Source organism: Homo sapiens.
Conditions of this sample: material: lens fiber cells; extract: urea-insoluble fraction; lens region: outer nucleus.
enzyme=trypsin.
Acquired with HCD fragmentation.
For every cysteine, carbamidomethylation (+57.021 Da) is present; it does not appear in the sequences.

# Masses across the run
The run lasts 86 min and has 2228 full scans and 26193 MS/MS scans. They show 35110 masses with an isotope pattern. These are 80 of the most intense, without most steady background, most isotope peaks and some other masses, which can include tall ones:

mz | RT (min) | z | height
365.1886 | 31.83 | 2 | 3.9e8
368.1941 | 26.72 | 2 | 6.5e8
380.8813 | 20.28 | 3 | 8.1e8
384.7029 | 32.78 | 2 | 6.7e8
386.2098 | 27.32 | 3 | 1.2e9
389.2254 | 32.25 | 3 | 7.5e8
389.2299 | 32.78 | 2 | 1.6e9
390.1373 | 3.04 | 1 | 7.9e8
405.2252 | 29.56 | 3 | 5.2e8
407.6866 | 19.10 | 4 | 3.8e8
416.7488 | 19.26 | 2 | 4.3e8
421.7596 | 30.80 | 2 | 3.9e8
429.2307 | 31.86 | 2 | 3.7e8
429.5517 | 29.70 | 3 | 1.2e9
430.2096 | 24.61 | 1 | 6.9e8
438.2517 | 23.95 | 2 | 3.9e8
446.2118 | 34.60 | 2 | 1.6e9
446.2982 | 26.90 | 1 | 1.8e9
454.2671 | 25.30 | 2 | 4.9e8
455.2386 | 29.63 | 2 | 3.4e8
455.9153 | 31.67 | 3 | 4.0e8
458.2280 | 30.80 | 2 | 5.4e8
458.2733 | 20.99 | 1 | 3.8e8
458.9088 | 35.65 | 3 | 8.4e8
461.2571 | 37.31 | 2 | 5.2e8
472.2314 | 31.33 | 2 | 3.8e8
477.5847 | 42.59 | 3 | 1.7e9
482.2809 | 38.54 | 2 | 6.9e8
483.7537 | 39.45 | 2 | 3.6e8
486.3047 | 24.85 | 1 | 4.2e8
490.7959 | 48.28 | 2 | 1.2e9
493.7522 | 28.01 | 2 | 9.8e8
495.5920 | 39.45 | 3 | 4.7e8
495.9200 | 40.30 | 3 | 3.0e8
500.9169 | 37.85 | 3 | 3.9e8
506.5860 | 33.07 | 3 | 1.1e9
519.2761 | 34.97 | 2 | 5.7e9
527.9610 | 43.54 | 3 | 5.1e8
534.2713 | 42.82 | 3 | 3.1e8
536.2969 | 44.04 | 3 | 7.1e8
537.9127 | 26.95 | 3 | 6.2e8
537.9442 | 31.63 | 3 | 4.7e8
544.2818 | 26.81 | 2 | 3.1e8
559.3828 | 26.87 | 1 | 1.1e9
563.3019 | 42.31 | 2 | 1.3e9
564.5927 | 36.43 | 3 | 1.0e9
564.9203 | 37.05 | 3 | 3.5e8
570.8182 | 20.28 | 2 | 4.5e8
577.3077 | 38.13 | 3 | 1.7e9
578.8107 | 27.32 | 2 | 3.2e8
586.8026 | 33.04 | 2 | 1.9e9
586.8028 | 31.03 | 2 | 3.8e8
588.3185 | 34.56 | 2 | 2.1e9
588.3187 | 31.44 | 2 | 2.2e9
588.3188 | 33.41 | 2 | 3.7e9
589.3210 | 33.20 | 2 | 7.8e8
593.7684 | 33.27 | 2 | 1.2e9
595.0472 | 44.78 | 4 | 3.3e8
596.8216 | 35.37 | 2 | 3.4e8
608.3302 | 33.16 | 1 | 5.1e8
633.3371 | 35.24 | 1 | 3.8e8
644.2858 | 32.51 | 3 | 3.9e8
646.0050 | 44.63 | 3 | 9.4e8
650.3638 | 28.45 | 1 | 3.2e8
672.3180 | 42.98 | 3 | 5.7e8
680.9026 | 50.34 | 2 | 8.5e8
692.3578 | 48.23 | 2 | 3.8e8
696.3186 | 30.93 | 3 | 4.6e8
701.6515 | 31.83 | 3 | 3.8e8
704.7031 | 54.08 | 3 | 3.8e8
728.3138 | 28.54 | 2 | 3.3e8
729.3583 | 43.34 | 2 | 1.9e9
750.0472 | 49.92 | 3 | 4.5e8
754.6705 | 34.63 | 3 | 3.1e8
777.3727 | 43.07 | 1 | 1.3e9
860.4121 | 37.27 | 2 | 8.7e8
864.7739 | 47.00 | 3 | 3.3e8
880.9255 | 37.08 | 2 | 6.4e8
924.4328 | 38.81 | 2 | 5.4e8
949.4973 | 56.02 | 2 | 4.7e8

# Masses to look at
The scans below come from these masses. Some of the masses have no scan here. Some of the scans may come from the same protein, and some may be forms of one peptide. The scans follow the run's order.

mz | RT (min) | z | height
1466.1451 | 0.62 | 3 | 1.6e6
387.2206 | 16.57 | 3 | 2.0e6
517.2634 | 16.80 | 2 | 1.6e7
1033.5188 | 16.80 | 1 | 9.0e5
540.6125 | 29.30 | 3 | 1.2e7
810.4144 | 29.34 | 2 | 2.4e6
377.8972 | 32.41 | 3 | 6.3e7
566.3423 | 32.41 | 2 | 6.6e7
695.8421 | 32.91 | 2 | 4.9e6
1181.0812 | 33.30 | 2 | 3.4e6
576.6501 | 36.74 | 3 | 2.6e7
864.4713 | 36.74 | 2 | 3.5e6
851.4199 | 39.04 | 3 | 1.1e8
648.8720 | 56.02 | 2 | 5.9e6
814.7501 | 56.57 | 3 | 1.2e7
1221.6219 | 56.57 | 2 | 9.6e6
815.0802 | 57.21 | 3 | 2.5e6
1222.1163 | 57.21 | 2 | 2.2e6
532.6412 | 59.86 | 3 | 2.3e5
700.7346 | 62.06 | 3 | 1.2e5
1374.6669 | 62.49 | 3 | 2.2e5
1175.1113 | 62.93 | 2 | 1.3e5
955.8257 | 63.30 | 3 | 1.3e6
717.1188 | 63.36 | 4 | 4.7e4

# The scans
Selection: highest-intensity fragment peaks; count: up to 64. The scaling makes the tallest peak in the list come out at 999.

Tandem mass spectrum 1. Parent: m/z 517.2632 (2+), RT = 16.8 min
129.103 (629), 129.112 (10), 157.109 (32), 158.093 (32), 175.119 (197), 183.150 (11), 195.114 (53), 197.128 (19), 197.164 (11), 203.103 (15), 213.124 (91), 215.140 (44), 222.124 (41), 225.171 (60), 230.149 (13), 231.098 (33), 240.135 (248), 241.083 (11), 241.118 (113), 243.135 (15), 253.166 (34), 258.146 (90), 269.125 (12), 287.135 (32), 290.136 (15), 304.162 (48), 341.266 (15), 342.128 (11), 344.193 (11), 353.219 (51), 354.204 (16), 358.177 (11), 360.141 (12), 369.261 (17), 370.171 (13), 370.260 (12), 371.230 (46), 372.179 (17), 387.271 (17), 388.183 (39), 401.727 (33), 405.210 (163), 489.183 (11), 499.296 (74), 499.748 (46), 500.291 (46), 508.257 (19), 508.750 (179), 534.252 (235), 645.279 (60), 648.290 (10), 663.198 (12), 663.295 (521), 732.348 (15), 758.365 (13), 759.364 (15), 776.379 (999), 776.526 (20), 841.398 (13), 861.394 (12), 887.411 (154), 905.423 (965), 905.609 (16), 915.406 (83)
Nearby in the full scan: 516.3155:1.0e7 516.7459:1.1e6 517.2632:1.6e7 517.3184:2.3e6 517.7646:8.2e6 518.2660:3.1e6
Fragment annotation: y1+ = 175.12; y2+ = 304.16; y3+ = 405.21; y4+ = 534.25; y5+ = 663.30; y6+ = 776.38; y7+ = 905.42; b2+ = 258.15; b3+ = 371.23; y1-H2O+ = 157.11; y1-NH3+ = 158.09; y2-NH3+ = 287.14; y3-NH3+ = 388.18; y5-H2O+ = 645.28; y6-H2O+ = 758.37; y7-H2O+ = 887.41; b2-H2O+ = 240.14; b2-NH3+ = 241.12; b3-H2O+ = 353.22; b3-NH3+ = 354.20; b7-H2O+ = 841.40; a2+ = 230.15; prec-H2O++ = 508.26; prec-NH3++ = 508.75; internal ET-CO = 203.10; internal EI-CO = 215.14; internal ET = 231.10; internal EI = 243.14; internal EET-H2O = 342.13; internal EET = 360.14; internal EIE = 372.18; internal EETE = 489.18
Rank 1: KEIEETER 99%

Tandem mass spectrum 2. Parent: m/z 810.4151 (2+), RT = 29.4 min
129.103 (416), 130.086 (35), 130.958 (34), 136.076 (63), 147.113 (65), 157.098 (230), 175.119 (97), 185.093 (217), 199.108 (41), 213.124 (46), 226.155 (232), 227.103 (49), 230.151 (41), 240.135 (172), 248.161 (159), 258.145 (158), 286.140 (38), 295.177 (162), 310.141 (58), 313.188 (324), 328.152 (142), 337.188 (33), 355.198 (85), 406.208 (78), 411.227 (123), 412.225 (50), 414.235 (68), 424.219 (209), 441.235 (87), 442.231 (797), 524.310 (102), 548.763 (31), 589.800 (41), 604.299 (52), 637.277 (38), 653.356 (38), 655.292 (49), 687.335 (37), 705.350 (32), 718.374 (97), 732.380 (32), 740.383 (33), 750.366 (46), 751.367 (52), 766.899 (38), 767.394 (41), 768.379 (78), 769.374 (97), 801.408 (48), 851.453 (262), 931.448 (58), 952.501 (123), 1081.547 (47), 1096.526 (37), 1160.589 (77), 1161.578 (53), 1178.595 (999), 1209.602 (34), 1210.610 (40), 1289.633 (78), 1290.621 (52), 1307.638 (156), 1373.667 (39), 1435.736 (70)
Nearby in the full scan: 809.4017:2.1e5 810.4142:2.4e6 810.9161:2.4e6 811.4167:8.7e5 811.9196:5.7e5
Fragment annotation: y1+ = 147.11; y2+ = 248.16; y3+ = 411.23; y4+ = 524.31; y5+ = 653.36; y7+ = 851.45; y8+ = 952.50; y9+ = 1081.55; y10+ = 1178.60; y10++ = 589.80; y11+ = 1307.64; y12+ = 1435.74; y12++ = 718.37; y13++ = 766.90; b2+ = 185.09; b3+ = 313.19; b4+ = 442.23; b7+ = 769.37; b10+ = 1096.53; b10++ = 548.76; b11+ = 1209.60; y1-H2O+ = 129.10; y1-NH3+ = 130.09; y2-H2O+ = 230.15; y10-H2O+ = 1160.59; y10-NH3+ = 1161.58; y11-H2O+ = 1289.63; y11-NH3+ = 1290.62; b3-H2O+ = 295.18; b4-H2O+ = 424.22; b7-H2O+ = 751.37; a2+ = 157.10; a4+ = 414.24; prec-H2O++ = 801.41; internal TP = 199.11; internal PK = 226.16; internal EP = 227.10; internal KE-H2O = 240.14; internal KE = 258.15; internal PET-H2O = 310.14; internal PET = 328.15; internal PKE-H2O = 337.19; internal PKE = 355.20; internal PTEL = 441.24; internal PTELY = 604.30; internal PETPTE = 655.29; internal PTELYT = 705.35; imm(Y) = 136.08; y13++ iso1 = 767.39; b11+ iso1 = 1210.61
Rank 1: SPKEPETPTELYTK 99%

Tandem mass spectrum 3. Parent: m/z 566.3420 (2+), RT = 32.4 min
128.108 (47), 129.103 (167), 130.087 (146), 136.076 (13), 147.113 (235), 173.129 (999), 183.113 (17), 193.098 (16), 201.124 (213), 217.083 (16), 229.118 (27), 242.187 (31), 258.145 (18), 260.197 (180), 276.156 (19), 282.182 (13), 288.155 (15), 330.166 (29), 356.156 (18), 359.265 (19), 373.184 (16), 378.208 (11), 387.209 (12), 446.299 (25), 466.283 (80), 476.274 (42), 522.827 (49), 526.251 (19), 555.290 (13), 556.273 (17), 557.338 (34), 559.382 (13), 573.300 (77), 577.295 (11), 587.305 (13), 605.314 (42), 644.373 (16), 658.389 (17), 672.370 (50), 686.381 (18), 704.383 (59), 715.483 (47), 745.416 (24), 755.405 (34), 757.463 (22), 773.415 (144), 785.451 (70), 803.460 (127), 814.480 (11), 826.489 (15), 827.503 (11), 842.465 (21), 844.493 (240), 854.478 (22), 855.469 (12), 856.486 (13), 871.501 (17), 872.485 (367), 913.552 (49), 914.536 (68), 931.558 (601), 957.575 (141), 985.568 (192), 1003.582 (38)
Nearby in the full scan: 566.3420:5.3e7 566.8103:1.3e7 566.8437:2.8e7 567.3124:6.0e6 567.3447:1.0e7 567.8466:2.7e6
Fragment annotation: y1+ = 147.11; y2+ = 260.20; y3+ = 359.27; y4+ = 446.30; y5+ = 559.38; y6+ = 715.48; y8+ = 931.56; y8++ = 466.28; y9++ = 522.83; b2+ = 201.12; b3+ = 288.16; b5+ = 573.30; b6+ = 686.38; b7+ = 773.42; b7++ = 387.21; b8+ = 872.49; b9+ = 985.57; y1-H2O+ = 129.10; y1-NH3+ = 130.09; y2-H2O+ = 242.19; y7-NH3+ = 827.50; y8-H2O+ = 913.55; y8-NH3+ = 914.54; b2-H2O+ = 183.11; b5-H2O+ = 555.29; b5-NH3+ = 556.27; b7-H2O+ = 755.41; b7-H2O++ = 378.21; b8-H2O+ = 854.48; a2+ = 173.13; a6+ = 658.39; a7+ = 745.42; a8+ = 844.49; a9+ = 957.58; prec-H2O++ = 557.34; internal SE = 217.08; internal SER = 373.18
Rank 1: SISERLSVLK 99%
Apparently also in the isolation window: TVEVVESIEK (2+, m/z 566.81): y2+ = 276.16; b3+ = 330.17; y4+ = 476.27; y5+ = 605.31; y6+ = 704.38

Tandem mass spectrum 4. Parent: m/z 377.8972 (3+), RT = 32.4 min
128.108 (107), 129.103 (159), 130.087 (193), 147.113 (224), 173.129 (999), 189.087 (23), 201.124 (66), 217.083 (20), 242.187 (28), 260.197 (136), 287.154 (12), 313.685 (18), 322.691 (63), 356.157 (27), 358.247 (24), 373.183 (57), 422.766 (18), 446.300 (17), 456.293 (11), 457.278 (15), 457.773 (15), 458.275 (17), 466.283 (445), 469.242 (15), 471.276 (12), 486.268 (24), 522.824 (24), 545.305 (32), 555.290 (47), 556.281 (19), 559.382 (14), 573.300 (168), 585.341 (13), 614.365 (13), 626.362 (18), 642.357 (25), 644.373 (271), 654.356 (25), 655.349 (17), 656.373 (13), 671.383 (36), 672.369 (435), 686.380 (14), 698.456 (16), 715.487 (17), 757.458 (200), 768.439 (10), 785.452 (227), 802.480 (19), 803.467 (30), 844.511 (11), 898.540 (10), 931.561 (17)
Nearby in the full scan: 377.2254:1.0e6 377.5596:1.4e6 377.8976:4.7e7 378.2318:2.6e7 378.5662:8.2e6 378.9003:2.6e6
The same neutral mass as scan 3, in a different charge state and at about the same time. The peaks in common include scan 3's y1+, y2+, y4+, y5+, y6+, y8+, y8++ and y9++.
Fragment annotation: y1+ = 147.11; y2+ = 260.20; y4+ = 446.30; y5+ = 559.38; y6+ = 715.49; y6++ = 358.25; y7++ = 422.77; y8+ = 931.56; y8++ = 466.28; y9++ = 522.82; b2+ = 201.12; b5+ = 573.30; b5++ = 287.15; b6+ = 686.38; y1-H2O+ = 129.10; y1-NH3+ = 130.09; y2-H2O+ = 242.19; y6-NH3+ = 698.46; y8-H2O++ = 457.28; y8-NH3++ = 457.77; b5-H2O+ = 555.29; b5-NH3+ = 556.28; a2+ = 173.13; a5+ = 545.31; internal SE-CO = 189.09; internal SE = 217.08; internal SER = 373.18; internal RLSV = 456.29; internal ISER = 486.27; y8-NH3++ iso1 = 458.28
Rank 1: SISERLSVLK 99%

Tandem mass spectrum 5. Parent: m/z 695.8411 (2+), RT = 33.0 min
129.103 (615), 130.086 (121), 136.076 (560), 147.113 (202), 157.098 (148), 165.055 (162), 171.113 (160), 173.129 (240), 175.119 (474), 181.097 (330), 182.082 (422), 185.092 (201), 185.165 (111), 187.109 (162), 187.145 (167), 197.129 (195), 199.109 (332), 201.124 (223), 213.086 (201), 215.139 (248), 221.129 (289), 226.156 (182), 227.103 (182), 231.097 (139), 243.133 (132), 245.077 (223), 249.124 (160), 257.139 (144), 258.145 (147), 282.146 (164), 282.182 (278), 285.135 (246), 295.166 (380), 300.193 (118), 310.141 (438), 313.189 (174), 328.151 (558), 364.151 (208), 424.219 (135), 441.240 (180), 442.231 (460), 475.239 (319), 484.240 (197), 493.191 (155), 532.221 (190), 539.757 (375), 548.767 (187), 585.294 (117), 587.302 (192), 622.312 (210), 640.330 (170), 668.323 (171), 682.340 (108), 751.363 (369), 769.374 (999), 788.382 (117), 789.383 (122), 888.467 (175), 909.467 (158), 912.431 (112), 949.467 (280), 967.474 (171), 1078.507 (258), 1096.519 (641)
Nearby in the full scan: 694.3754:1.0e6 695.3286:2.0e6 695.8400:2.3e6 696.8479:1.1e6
Compared with scan 2, this peptide measures about 229.15 Da lighter. The peaks in common include scan 2's b2+, b3+, b4+, b7+, b10+ and b10++. Moved by the same mass: scan 2's y3+ to 182.08 (y1+ here), y4+ to 295.17 (y2+ here), y7+ to 622.31 (y5+ here), y10+ to 949.47 (y8+ here), y11+ to 1078.51 (y9+ here).
Fragment annotation: y1+ = 182.08; y2+ = 295.17; y5+ = 622.31; y8+ = 949.47; y9+ = 1078.51; b2+ = 185.09; b3+ = 313.19; b4+ = 442.23; b6+ = 668.32; b7+ = 769.37; b9+ = 967.47; b9++ = 484.24; b10+ = 1096.52; b10++ = 548.77; b4-H2O+ = 424.22; b7-H2O+ = 751.36; b9-H2O++ = 475.24; b10-H2O++ = 539.76; a2+ = 157.10; a6+ = 640.33; internal TP-CO = 171.11; internal TP-H2O = 181.10; internal TP = 199.11; internal ET-H2O = 213.09; internal EL-CO = 215.14; internal PK = 226.16; internal EP = 227.10; internal ET = 231.10; internal EL = 243.13; internal KE = 258.15; internal PET-H2O = 310.14; internal PET = 328.15; internal PKEPET = 682.34; imm(Y) = 136.08
Rank 1: SPKEPETPTELY 99%

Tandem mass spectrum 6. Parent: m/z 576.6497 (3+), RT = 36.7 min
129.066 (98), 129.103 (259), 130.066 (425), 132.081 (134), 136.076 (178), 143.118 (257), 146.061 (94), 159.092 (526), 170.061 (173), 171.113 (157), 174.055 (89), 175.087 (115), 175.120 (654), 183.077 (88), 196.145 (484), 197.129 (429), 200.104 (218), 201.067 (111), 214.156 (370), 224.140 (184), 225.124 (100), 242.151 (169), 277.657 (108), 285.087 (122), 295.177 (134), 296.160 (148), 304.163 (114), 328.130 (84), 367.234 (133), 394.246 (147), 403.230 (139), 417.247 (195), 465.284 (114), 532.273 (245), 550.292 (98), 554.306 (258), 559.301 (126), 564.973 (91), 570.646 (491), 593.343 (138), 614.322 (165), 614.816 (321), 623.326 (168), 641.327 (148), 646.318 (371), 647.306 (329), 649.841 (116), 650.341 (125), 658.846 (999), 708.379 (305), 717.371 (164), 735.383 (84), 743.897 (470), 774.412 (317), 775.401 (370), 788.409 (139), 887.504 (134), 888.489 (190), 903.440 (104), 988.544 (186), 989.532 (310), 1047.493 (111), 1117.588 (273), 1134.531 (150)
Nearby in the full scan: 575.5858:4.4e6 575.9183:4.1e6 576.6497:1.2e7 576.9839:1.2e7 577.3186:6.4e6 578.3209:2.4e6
Fragment annotation: y1+ = 175.12; y3+ = 403.23; y4+ = 532.27; y5+ = 646.32; y6+ = 774.41; y7+ = 887.50; y8+ = 988.54; y9+ = 1117.59; y9++ = 559.30; y10++ = 623.33; y11++ = 658.85; y12++ = 708.38; y13++ = 743.90; b2+ = 242.15; y9-H2O++ = 550.29; y10-H2O++ = 614.32; y10-NH3++ = 614.82; y11-H2O++ = 649.84; y13-NH3++ = 735.38; b2-H2O+ = 224.14; b2-NH3+ = 225.12; b3-H2O+ = 295.18; b3-NH3+ = 296.16; b4-H2O+ = 394.25; b5-H2O+ = 465.28; b6-H2O+ = 593.34; a2+ = 214.16; prec-H2O+++ = 570.65; internal AV-CO = 143.12; internal AV = 171.11; internal AQ = 200.10; y11-H2O++ iso1 = 650.34
Rank 1: QLAVAQQ(deam)TLKNELDR 85% / QLAVAQQTLKN(deam)ELDR 10%

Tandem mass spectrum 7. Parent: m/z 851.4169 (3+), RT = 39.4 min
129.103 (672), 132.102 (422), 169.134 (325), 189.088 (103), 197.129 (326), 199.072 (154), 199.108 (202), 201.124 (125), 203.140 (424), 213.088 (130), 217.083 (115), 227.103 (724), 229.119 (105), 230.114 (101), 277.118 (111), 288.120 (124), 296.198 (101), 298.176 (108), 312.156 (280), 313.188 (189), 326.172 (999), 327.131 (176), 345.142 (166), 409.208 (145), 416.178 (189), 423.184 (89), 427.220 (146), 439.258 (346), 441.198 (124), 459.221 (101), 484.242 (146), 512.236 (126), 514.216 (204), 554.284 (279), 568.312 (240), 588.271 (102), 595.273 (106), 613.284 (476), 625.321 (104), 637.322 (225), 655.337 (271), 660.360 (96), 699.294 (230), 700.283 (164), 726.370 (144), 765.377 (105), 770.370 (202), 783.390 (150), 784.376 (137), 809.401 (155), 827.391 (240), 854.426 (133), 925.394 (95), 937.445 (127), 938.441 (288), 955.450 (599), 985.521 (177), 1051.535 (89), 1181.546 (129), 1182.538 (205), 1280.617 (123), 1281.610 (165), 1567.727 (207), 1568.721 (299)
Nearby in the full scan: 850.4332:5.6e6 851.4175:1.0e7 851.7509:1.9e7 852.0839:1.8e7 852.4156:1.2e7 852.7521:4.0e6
Fragment annotation: y1+ = 132.10; y2+ = 203.14; y6+ = 660.36; y9+ = 985.52; b6+ = 568.31; b7+ = 655.34; b8+ = 770.37; b9+ = 827.39; b10+ = 955.45; b12+ = 1181.55; b13+ = 1280.62; b16+ = 1567.73; y3-H2O+ = 313.19; b10-H2O+ = 937.45; b19-NH3++ = 938.44; internal TGE = 288.12; internal PDV = 312.16; internal PEV = 326.17; internal N(deam)TQ-H2O = 327.13; internal N(deam)TQ = 345.14; internal N(deam)TQA = 416.18; internal PEVT = 427.22; internal PVEL = 439.26; internal PEVTG = 484.24; internal PDVSN(deam) = 514.22; internal PVELN(deam) = 554.28; internal PEVTGE = 613.28; b13+ iso1 = 1281.61; b16+ iso1 = 1568.72
Rank 1: GAKPDVSN(deam)GQPEVTGEPVELN(deam)TQAL 80% / GAKPDVSN(deam)GQPEVTGEPVELNTQ(deam)AL 10%

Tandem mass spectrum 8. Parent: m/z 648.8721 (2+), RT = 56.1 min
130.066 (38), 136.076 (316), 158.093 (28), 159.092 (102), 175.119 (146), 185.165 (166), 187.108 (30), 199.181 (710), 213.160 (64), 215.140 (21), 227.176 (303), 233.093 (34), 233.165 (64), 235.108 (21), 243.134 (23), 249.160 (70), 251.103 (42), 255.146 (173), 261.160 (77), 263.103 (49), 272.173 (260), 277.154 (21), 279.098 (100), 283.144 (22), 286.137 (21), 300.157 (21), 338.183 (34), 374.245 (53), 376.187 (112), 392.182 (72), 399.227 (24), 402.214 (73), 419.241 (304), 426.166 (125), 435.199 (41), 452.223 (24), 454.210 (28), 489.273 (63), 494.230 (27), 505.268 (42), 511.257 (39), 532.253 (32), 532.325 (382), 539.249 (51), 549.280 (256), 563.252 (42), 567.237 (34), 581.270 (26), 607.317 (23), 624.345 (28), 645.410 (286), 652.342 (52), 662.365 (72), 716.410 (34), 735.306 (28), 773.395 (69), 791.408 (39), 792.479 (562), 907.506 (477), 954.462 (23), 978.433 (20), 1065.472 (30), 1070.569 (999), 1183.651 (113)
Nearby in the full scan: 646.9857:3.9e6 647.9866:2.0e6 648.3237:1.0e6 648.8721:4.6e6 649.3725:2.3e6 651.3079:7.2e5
Fragment annotation: y1+ = 175.12; y2+ = 272.17; y3+ = 419.24; y4+ = 532.33; y5+ = 645.41; y6+ = 792.48; y7+ = 907.51; y8+ = 1070.57; y9+ = 1183.65; b2+ = 227.18; b4+ = 505.27; b5+ = 652.34; y1-NH3+ = 158.09; y2-NH3+ = 255.15; y3-NH3+ = 402.21; a2+ = 199.18; a5+ = 624.35; internal FL-CO = 233.17; internal DF-CO = 235.11; internal LY-CO = 249.16; internal YD-CO = 251.10; internal FL = 261.16; internal DF = 263.10; internal LY = 277.15; internal YD = 279.10; internal FLL = 374.25; internal DFL = 376.19; internal LYD = 392.18; internal YDF = 426.17; internal DFLL = 489.27; internal LYDF = 539.25; imm(Y) = 136.08
Rank 1: LLYDFLLFPR 99%

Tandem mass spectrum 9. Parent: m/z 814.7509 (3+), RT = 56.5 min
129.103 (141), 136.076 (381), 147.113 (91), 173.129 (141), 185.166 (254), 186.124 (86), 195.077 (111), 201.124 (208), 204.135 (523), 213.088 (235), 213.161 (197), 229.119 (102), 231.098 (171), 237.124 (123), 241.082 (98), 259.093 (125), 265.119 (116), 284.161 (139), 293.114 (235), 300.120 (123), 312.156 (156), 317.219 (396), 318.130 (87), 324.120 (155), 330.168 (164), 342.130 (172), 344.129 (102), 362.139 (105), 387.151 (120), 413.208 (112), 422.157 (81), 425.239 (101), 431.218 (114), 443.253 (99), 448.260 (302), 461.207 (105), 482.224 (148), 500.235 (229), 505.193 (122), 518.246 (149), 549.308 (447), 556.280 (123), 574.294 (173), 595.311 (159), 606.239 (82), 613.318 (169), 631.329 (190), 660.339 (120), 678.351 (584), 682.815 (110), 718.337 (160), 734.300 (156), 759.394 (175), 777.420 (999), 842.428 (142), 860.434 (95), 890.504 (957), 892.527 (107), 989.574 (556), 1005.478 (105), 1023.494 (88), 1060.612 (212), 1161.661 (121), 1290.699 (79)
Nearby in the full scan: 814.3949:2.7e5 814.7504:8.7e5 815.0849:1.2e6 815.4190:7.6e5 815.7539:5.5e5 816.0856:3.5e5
Fragment annotation: y1+ = 147.11; y2+ = 204.14; y3+ = 317.22; y4+ = 448.26; y5+ = 549.31; y6+ = 678.35; y7+ = 777.42; y8+ = 890.50; y9+ = 989.57; y10+ = 1060.61; y11+ = 1161.66; y12+ = 1290.70; y15++ = 842.43; b2+ = 201.12; b4+ = 431.22; b5+ = 518.25; b6+ = 631.33; b7+ = 759.39; b8+ = 860.43; b9+ = 1023.49; y1-H2O+ = 129.10; y2-H2O+ = 186.12; y6-H2O+ = 660.34; b3-H2O+ = 284.16; b4-H2O+ = 413.21; b5-H2O+ = 500.24; b6-H2O+ = 613.32; a2+ = 173.13; internal VI-CO = 185.17; internal TE-H2O = 213.09; internal VI = 213.16; internal VE = 229.12; internal TE = 231.10; internal TY-CO = 237.12; internal EE-H2O = 241.08; internal EE = 259.09; internal TY = 265.12; internal YE = 293.11; internal STE-H2O = 300.12; internal ESI-H2O = 312.16; internal STE = 318.13; internal ESI = 330.17; internal ETM-H2O = 344.13; internal ETM = 362.14; internal YEE = 422.16; internal IVET = 443.25; internal VETM = 461.21; imm(Y) = 136.08
Rank 1: ISTESIQTYEETAVIVETMIGK 99%

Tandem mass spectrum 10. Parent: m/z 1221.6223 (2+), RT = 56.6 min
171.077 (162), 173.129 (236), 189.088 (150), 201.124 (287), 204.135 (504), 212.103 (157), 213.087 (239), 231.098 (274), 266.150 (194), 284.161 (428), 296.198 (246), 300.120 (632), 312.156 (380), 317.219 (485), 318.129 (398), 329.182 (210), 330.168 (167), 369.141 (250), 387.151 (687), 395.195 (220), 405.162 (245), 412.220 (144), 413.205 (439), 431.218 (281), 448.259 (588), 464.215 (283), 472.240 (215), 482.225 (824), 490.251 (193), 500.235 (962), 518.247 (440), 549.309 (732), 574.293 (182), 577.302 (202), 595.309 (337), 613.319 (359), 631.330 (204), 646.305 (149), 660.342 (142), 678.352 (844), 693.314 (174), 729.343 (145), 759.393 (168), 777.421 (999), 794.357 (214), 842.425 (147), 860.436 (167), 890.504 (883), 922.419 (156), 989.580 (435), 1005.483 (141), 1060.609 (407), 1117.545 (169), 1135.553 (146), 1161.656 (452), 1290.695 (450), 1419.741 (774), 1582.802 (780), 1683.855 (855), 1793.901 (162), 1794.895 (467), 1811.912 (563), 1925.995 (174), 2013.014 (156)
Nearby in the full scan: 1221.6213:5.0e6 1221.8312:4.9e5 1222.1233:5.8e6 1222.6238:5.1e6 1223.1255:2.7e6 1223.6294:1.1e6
Same neutral mass as scan 9, at another charge and at about the same time. Recurring here: scan 9's y6+, y7+, y8+, y9+, y10+, y11+, y12+ and y15++.
Fragment annotation: y2+ = 204.14; y3+ = 317.22; y4+ = 448.26; y5+ = 549.31; y6+ = 678.35; y7+ = 777.42; y8+ = 890.50; y9+ = 989.58; y10+ = 1060.61; y11+ = 1161.66; y12+ = 1290.70; y13+ = 1419.74; y14+ = 1582.80; y15+ = 1683.86; y15++ = 842.43; y16+ = 1811.91; b2+ = 201.12; b4+ = 431.22; b5+ = 518.25; b6+ = 631.33; b7+ = 759.39; b8+ = 860.44; y6-H2O+ = 660.34; y16-H2O+ = 1793.90; y16-NH3+ = 1794.90; b3-H2O+ = 284.16; b4-H2O+ = 413.21; b5-H2O+ = 500.24; b6-H2O+ = 613.32; b9-H2O+ = 1005.48; a2+ = 173.13; a5+ = 490.25; internal ST-H2O = 171.08; internal ST = 189.09; internal TE-H2O = 213.09; internal TE = 231.10; internal STE-H2O = 300.12; internal ESI-H2O = 312.16; internal STE = 318.13; internal SIQ = 329.18; internal ESI = 330.17; internal STES = 405.16
Rank 1: ISTESIQTYEETAVIVETMIGK 99%

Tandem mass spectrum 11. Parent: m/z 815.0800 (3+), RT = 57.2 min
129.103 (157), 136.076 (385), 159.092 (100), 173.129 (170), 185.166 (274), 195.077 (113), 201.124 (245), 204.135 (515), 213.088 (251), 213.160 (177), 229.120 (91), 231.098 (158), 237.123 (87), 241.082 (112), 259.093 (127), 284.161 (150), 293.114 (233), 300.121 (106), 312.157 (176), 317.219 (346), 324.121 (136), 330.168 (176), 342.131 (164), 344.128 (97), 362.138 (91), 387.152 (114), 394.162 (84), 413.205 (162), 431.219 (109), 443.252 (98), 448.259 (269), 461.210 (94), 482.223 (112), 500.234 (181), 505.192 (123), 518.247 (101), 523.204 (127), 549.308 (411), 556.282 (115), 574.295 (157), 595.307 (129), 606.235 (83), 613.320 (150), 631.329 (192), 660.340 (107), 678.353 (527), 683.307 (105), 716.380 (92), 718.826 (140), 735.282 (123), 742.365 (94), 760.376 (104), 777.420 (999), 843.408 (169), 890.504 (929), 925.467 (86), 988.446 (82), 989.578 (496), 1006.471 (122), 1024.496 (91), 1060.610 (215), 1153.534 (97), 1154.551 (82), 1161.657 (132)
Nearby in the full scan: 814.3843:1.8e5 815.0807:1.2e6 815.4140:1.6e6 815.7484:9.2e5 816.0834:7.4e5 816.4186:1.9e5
Relative to scan 9, this peptide measures about 0.99 Da heavier. The peaks in common include scan 9's y4+, y5+, y6+, y7+, y8+, y9+, y10+ and y11+. Moved by the same mass: that scan's b7+ to 760.38.
Fragment annotation: y2+ = 204.14; y3+ = 317.22; y4+ = 448.26; y5+ = 549.31; y6+ = 678.35; y7+ = 777.42; y8+ = 890.50; y9+ = 989.58; y10+ = 1060.61; y11+ = 1161.66; b2+ = 201.12; b4+ = 431.22; b5+ = 518.25; b6+ = 631.33; b7+ = 760.38; b10+ = 1153.53; y1-H2O+ = 129.10; y6-H2O+ = 660.34; b3-H2O+ = 284.16; b4-H2O+ = 413.21; b5-H2O+ = 500.23; b6-H2O+ = 613.32; b7-H2O+ = 742.37; b8-H2O+ = 843.41; b9-H2O+ = 1006.47; a2+ = 173.13; internal VI-CO = 185.17; internal TE-H2O = 213.09; internal VI = 213.16; internal VE = 229.12; internal TE = 231.10; internal EE-H2O = 241.08; internal EE = 259.09; internal YE = 293.11; internal ESI-H2O = 312.16; internal ESI = 330.17; internal ETM-H2O = 344.13; internal ETM = 362.14; internal Q(deam)TY = 394.16; internal IVET = 443.25; internal VETM = 461.21; internal Q(deam)TYE = 523.20; imm(Y) = 136.08
Rank 1: ISTESIQ(deam)TYEETAVIVETMIGK 99%

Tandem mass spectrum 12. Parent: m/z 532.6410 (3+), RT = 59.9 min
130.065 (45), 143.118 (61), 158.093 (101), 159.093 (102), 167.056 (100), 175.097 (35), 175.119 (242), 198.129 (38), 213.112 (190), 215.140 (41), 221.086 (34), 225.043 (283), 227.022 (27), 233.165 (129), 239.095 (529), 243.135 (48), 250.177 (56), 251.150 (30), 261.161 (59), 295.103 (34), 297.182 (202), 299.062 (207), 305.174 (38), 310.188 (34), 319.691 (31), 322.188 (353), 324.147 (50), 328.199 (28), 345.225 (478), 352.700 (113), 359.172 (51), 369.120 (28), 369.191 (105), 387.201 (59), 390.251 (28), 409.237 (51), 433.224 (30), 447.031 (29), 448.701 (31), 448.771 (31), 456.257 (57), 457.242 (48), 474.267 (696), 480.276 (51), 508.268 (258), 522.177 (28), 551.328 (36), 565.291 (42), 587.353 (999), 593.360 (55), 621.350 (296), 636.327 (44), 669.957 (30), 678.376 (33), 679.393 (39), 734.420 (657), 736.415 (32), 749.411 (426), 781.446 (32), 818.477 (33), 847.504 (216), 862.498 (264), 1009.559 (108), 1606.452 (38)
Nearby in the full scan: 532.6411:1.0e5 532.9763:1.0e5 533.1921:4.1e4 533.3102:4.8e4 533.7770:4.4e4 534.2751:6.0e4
Fragment annotation: y1+ = 175.12; y3+ = 345.23; y4+ = 474.27; y5+ = 587.35; y6+ = 734.42; y7+ = 847.50; b3+ = 322.19; b4+ = 508.27; b5+ = 621.35; b6+ = 749.41; b7+ = 862.50; b8+ = 1009.56; y1-NH3+ = 158.09; y3-NH3+ = 328.20; y4-H2O+ = 456.26; y4-NH3+ = 457.24; a4+ = 480.28; a5+ = 593.36; internal LE-CO = 215.14; internal LF-CO = 233.17; internal LE = 243.14; internal LH = 251.15; internal LF = 261.16; internal HW = 324.15; internal HWLQ = 565.29; imm(W) = 159.09
Rank 1: ALHWLQLFLEGLR 99%

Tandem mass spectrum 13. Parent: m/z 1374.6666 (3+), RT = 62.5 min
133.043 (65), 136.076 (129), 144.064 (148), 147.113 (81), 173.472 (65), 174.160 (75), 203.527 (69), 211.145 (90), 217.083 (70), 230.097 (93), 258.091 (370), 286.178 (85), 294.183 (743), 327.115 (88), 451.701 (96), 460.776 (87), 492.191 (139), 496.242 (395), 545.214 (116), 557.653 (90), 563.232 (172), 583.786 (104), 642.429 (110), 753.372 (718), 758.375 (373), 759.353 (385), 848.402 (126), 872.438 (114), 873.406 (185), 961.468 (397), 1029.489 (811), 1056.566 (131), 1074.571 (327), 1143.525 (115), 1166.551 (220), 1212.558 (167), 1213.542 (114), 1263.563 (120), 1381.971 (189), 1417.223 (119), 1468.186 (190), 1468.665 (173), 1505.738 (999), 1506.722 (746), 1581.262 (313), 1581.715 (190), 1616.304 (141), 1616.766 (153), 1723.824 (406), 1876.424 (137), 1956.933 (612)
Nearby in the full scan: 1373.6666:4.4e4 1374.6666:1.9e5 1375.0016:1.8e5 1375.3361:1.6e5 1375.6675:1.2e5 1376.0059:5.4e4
Fragment annotation: y1+ = 147.11; y2+ = 294.18; y4+ = 496.24; y6+ = 758.38; y7+ = 873.41; y9+ = 1029.49; y10+ = 1166.55; y10++ = 583.79; y13+ = 1505.74; y13++ = 753.37; y26++ = 1468.19; y28++ = 1581.26; y29++ = 1616.77; y31++ = 1723.82; y34++ = 1876.42; b2+ = 211.15; b9+ = 961.47; b10+ = 1074.57; b7-H2O+ = 759.35; b8-H2O+ = 872.44; b10-H2O+ = 1056.57; b30-H2O++ = 1616.30; internal Q(deam)S = 217.08; internal PC-CO = 230.10; internal PC = 258.09; internal ATL = 286.18; internal PCSF = 492.19; internal PCSFA = 563.23; imm(C(cam)) = 133.04; imm(Y) = 136.08
Rank 1: LPCSFATLALLGSYTIQ(deam)SELGDYDPELHGVDYVSDFK 65%

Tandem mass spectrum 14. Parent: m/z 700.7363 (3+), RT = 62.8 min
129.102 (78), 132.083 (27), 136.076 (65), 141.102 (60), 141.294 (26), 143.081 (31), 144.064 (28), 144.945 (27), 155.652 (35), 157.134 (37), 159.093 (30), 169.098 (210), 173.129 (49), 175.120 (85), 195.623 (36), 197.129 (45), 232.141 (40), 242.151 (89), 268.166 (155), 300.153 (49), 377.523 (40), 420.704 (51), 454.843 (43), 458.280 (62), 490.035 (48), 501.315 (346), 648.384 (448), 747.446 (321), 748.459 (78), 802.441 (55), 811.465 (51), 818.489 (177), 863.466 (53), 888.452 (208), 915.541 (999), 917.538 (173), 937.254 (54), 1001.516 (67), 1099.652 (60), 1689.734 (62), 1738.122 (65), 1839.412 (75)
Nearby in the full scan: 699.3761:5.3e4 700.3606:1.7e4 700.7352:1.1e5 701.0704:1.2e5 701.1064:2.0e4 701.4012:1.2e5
Fragment annotation: y1+ = 175.12; y2+ = 232.14; y5+ = 501.32; y6+ = 648.38; y7+ = 747.45; y8+ = 818.49; y9+ = 915.54; y9++ = 458.28; y11+ = 1099.65; b2+ = 143.08; b3+ = 242.15; b9+ = 888.45; b10+ = 1001.52; internal PA-CO = 141.10; internal PA = 169.10; internal PAV = 268.17
Rank 1: AAVFDLDGVLALPAVFGVLGR 99%

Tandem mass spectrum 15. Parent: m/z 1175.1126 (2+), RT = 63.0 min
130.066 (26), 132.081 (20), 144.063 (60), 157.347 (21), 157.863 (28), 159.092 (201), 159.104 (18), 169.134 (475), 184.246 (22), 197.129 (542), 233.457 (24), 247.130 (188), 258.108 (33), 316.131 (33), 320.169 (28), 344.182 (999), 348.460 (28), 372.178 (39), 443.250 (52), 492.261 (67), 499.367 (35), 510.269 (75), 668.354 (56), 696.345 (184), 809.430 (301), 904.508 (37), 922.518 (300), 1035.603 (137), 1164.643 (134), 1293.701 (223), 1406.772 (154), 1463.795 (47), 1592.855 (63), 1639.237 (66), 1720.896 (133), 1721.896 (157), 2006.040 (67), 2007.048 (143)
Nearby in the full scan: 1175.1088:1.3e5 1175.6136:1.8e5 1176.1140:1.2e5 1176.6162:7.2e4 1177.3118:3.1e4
Fragment annotation: y2+ = 247.13; y3+ = 344.18; y4+ = 443.25; b5+ = 510.27; b6+ = 696.35; b7+ = 809.43; b8+ = 922.52; b9+ = 1035.60; b10+ = 1164.64; b12+ = 1406.77; b13+ = 1463.80; b15+ = 1720.90; b17+ = 2006.04; b3-H2O+ = 320.17; b5-H2O+ = 492.26; b8-H2O+ = 904.51; a6+ = 668.35; internal VP-CO = 169.13; internal VP = 197.13; internal QE = 258.11; internal EW = 316.13; internal LEE = 372.18; imm(W) = 159.09; b15+ iso1 = 1721.90; b17+ iso1 = 2007.05
Rank 1: SIHTAWLILEELGQEWVPVE 99%

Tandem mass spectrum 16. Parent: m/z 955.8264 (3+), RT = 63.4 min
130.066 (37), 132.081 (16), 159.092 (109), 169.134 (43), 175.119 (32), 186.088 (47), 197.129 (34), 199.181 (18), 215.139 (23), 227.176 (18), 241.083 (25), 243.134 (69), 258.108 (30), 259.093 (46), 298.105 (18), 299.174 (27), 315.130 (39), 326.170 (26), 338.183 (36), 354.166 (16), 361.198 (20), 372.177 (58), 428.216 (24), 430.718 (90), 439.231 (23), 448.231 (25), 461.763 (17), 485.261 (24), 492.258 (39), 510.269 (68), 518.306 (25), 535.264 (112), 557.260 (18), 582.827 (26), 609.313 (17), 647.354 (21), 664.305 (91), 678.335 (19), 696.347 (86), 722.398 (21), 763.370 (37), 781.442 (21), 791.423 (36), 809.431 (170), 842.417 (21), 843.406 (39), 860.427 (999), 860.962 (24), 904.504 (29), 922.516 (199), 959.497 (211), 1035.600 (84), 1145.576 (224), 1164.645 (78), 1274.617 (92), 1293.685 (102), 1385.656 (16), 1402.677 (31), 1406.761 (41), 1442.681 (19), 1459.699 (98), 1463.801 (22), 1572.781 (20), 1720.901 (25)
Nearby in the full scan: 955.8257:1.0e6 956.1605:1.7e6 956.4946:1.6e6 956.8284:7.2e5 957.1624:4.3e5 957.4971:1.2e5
Compared with scan 15, the neutral mass is about 516.25 Da heavier. Shared peaks include that scan's b6+, b7+, b8+, b9+, b10+, b12+, b13+ and b15+. Shifted by that mass: that scan's y2+ to 763.37 (y6+ here), y3+ to 860.43 (y7+ here), y4+ to 959.50 (y8+ here).
Fragment annotation: y1+ = 175.12; y2+ = 361.20; y3+ = 448.23; y4+ = 535.26; y5+ = 664.31; y6+ = 763.37; y7+ = 860.43; y7++ = 430.72; y8+ = 959.50; y9+ = 1145.58; y10+ = 1274.62; y11+ = 1402.68; y12+ = 1459.70; y13+ = 1572.78; b3+ = 338.18; b4+ = 439.23; b5+ = 510.27; b6+ = 696.35; b7+ = 809.43; b8+ = 922.52; b8++ = 461.76; b9+ = 1035.60; b9++ = 518.31; b10+ = 1164.65; b10++ = 582.83; b11+ = 1293.69; b12+ = 1406.76; b13+ = 1463.80; b15+ = 1720.90; y7-H2O+ = 842.42; y7-NH3+ = 843.41; y11-NH3+ = 1385.66; y12-NH3+ = 1442.68; b5-H2O+ = 492.26; b6-H2O+ = 678.34; b7-H2O+ = 791.42; b8-H2O+ = 904.50; a7+ = 781.44; internal VP-CO = 169.13; internal GQ = 186.09; internal VP = 197.13; internal LI-CO = 199.18; internal LE-CO = 215.14; internal LI = 227.18; internal EE-H2O = 241.08; internal LE = 243.13; internal QE = 258.11; internal EE = 259.09; internal LGQ = 299.17; internal GQE = 315.13; internal PVE = 326.17; internal LEE-H2O = 354.17; internal LEE = 372.18; internal ELGQ = 428.22; internal ILEE = 485.26; imm(W) = 159.09
Rank 1: SIHTAWLILEELGQEWVPVESSWR 99%

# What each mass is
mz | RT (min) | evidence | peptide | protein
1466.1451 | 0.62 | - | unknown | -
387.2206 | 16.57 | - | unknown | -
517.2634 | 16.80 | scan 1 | KEIEETER | BFSP1
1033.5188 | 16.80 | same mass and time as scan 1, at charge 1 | KEIEETER | BFSP1
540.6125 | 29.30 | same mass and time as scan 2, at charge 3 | SPKEPETPTELYTK | BFSP1
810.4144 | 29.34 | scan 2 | SPKEPETPTELYTK | BFSP1
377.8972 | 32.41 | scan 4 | SISERLSVLK | MIP
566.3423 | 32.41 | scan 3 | SISERLSVLK | MIP
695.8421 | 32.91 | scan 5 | SPKEPETPTELY | BFSP1
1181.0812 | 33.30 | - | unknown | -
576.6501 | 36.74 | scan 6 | QLAVAQQ(deam)TLKNELDR (site uncertain) | BFSP1
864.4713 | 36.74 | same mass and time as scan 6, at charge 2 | QLAVAQQ(deam)TLKNELDR (site uncertain) | BFSP1
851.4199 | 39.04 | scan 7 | GAKPDVSN(deam)GQPEVTGEPVELN(deam)TQAL (site uncertain) | MIP
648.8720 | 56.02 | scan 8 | LLYDFLLFPR | MIP
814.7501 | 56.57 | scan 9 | ISTESIQTYEETAVIVETMIGK | BFSP1
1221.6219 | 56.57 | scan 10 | ISTESIQTYEETAVIVETMIGK | BFSP1
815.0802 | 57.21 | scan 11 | ISTESIQ(deam)TYEETAVIVETMIGK | BFSP1
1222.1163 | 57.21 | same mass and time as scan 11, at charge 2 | ISTESIQ(deam)TYEETAVIVETMIGK | BFSP1
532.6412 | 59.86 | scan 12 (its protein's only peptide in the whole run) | ALHWLQLFLEGLR | CPTP (rests on one peptide)
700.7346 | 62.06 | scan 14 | AAVFDLDGVLALPAVFGVLGR | EPHX2
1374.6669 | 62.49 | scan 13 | LPCSFATLALLGSYTIQ(deam)SELGDYDPELHGVDYVSDFK (uncertain) | EPB41, if the peptide is right
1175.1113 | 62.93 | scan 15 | SIHTAWLILEELGQEWVPVE | BPGM
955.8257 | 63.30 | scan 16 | SIHTAWLILEELGQEWVPVESSWR | BPGM
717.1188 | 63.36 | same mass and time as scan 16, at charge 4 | SIHTAWLILEELGQEWVPVESSWR | BPGM

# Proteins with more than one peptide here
- Scans 1, 2, 5, 6, 9, 10 and 11: 5 peptides of Filensin (BFSP1, Q12934). These scans cover residues 276-283, 294-308, 454-467 and 631-652 of its 665 residues.
- Scans 3, 4, 7 and 8: 3 peptides of Lens fiber major intrinsic protein (MIP, P30301). These scans cover residues 217-226 and 229-263 of its 263 residues.
- Scans 15 and 16: 2 peptides of Bisphosphoglycerate mutase (BPGM, P07738). These scans cover residues 63-86 of its 259 residues.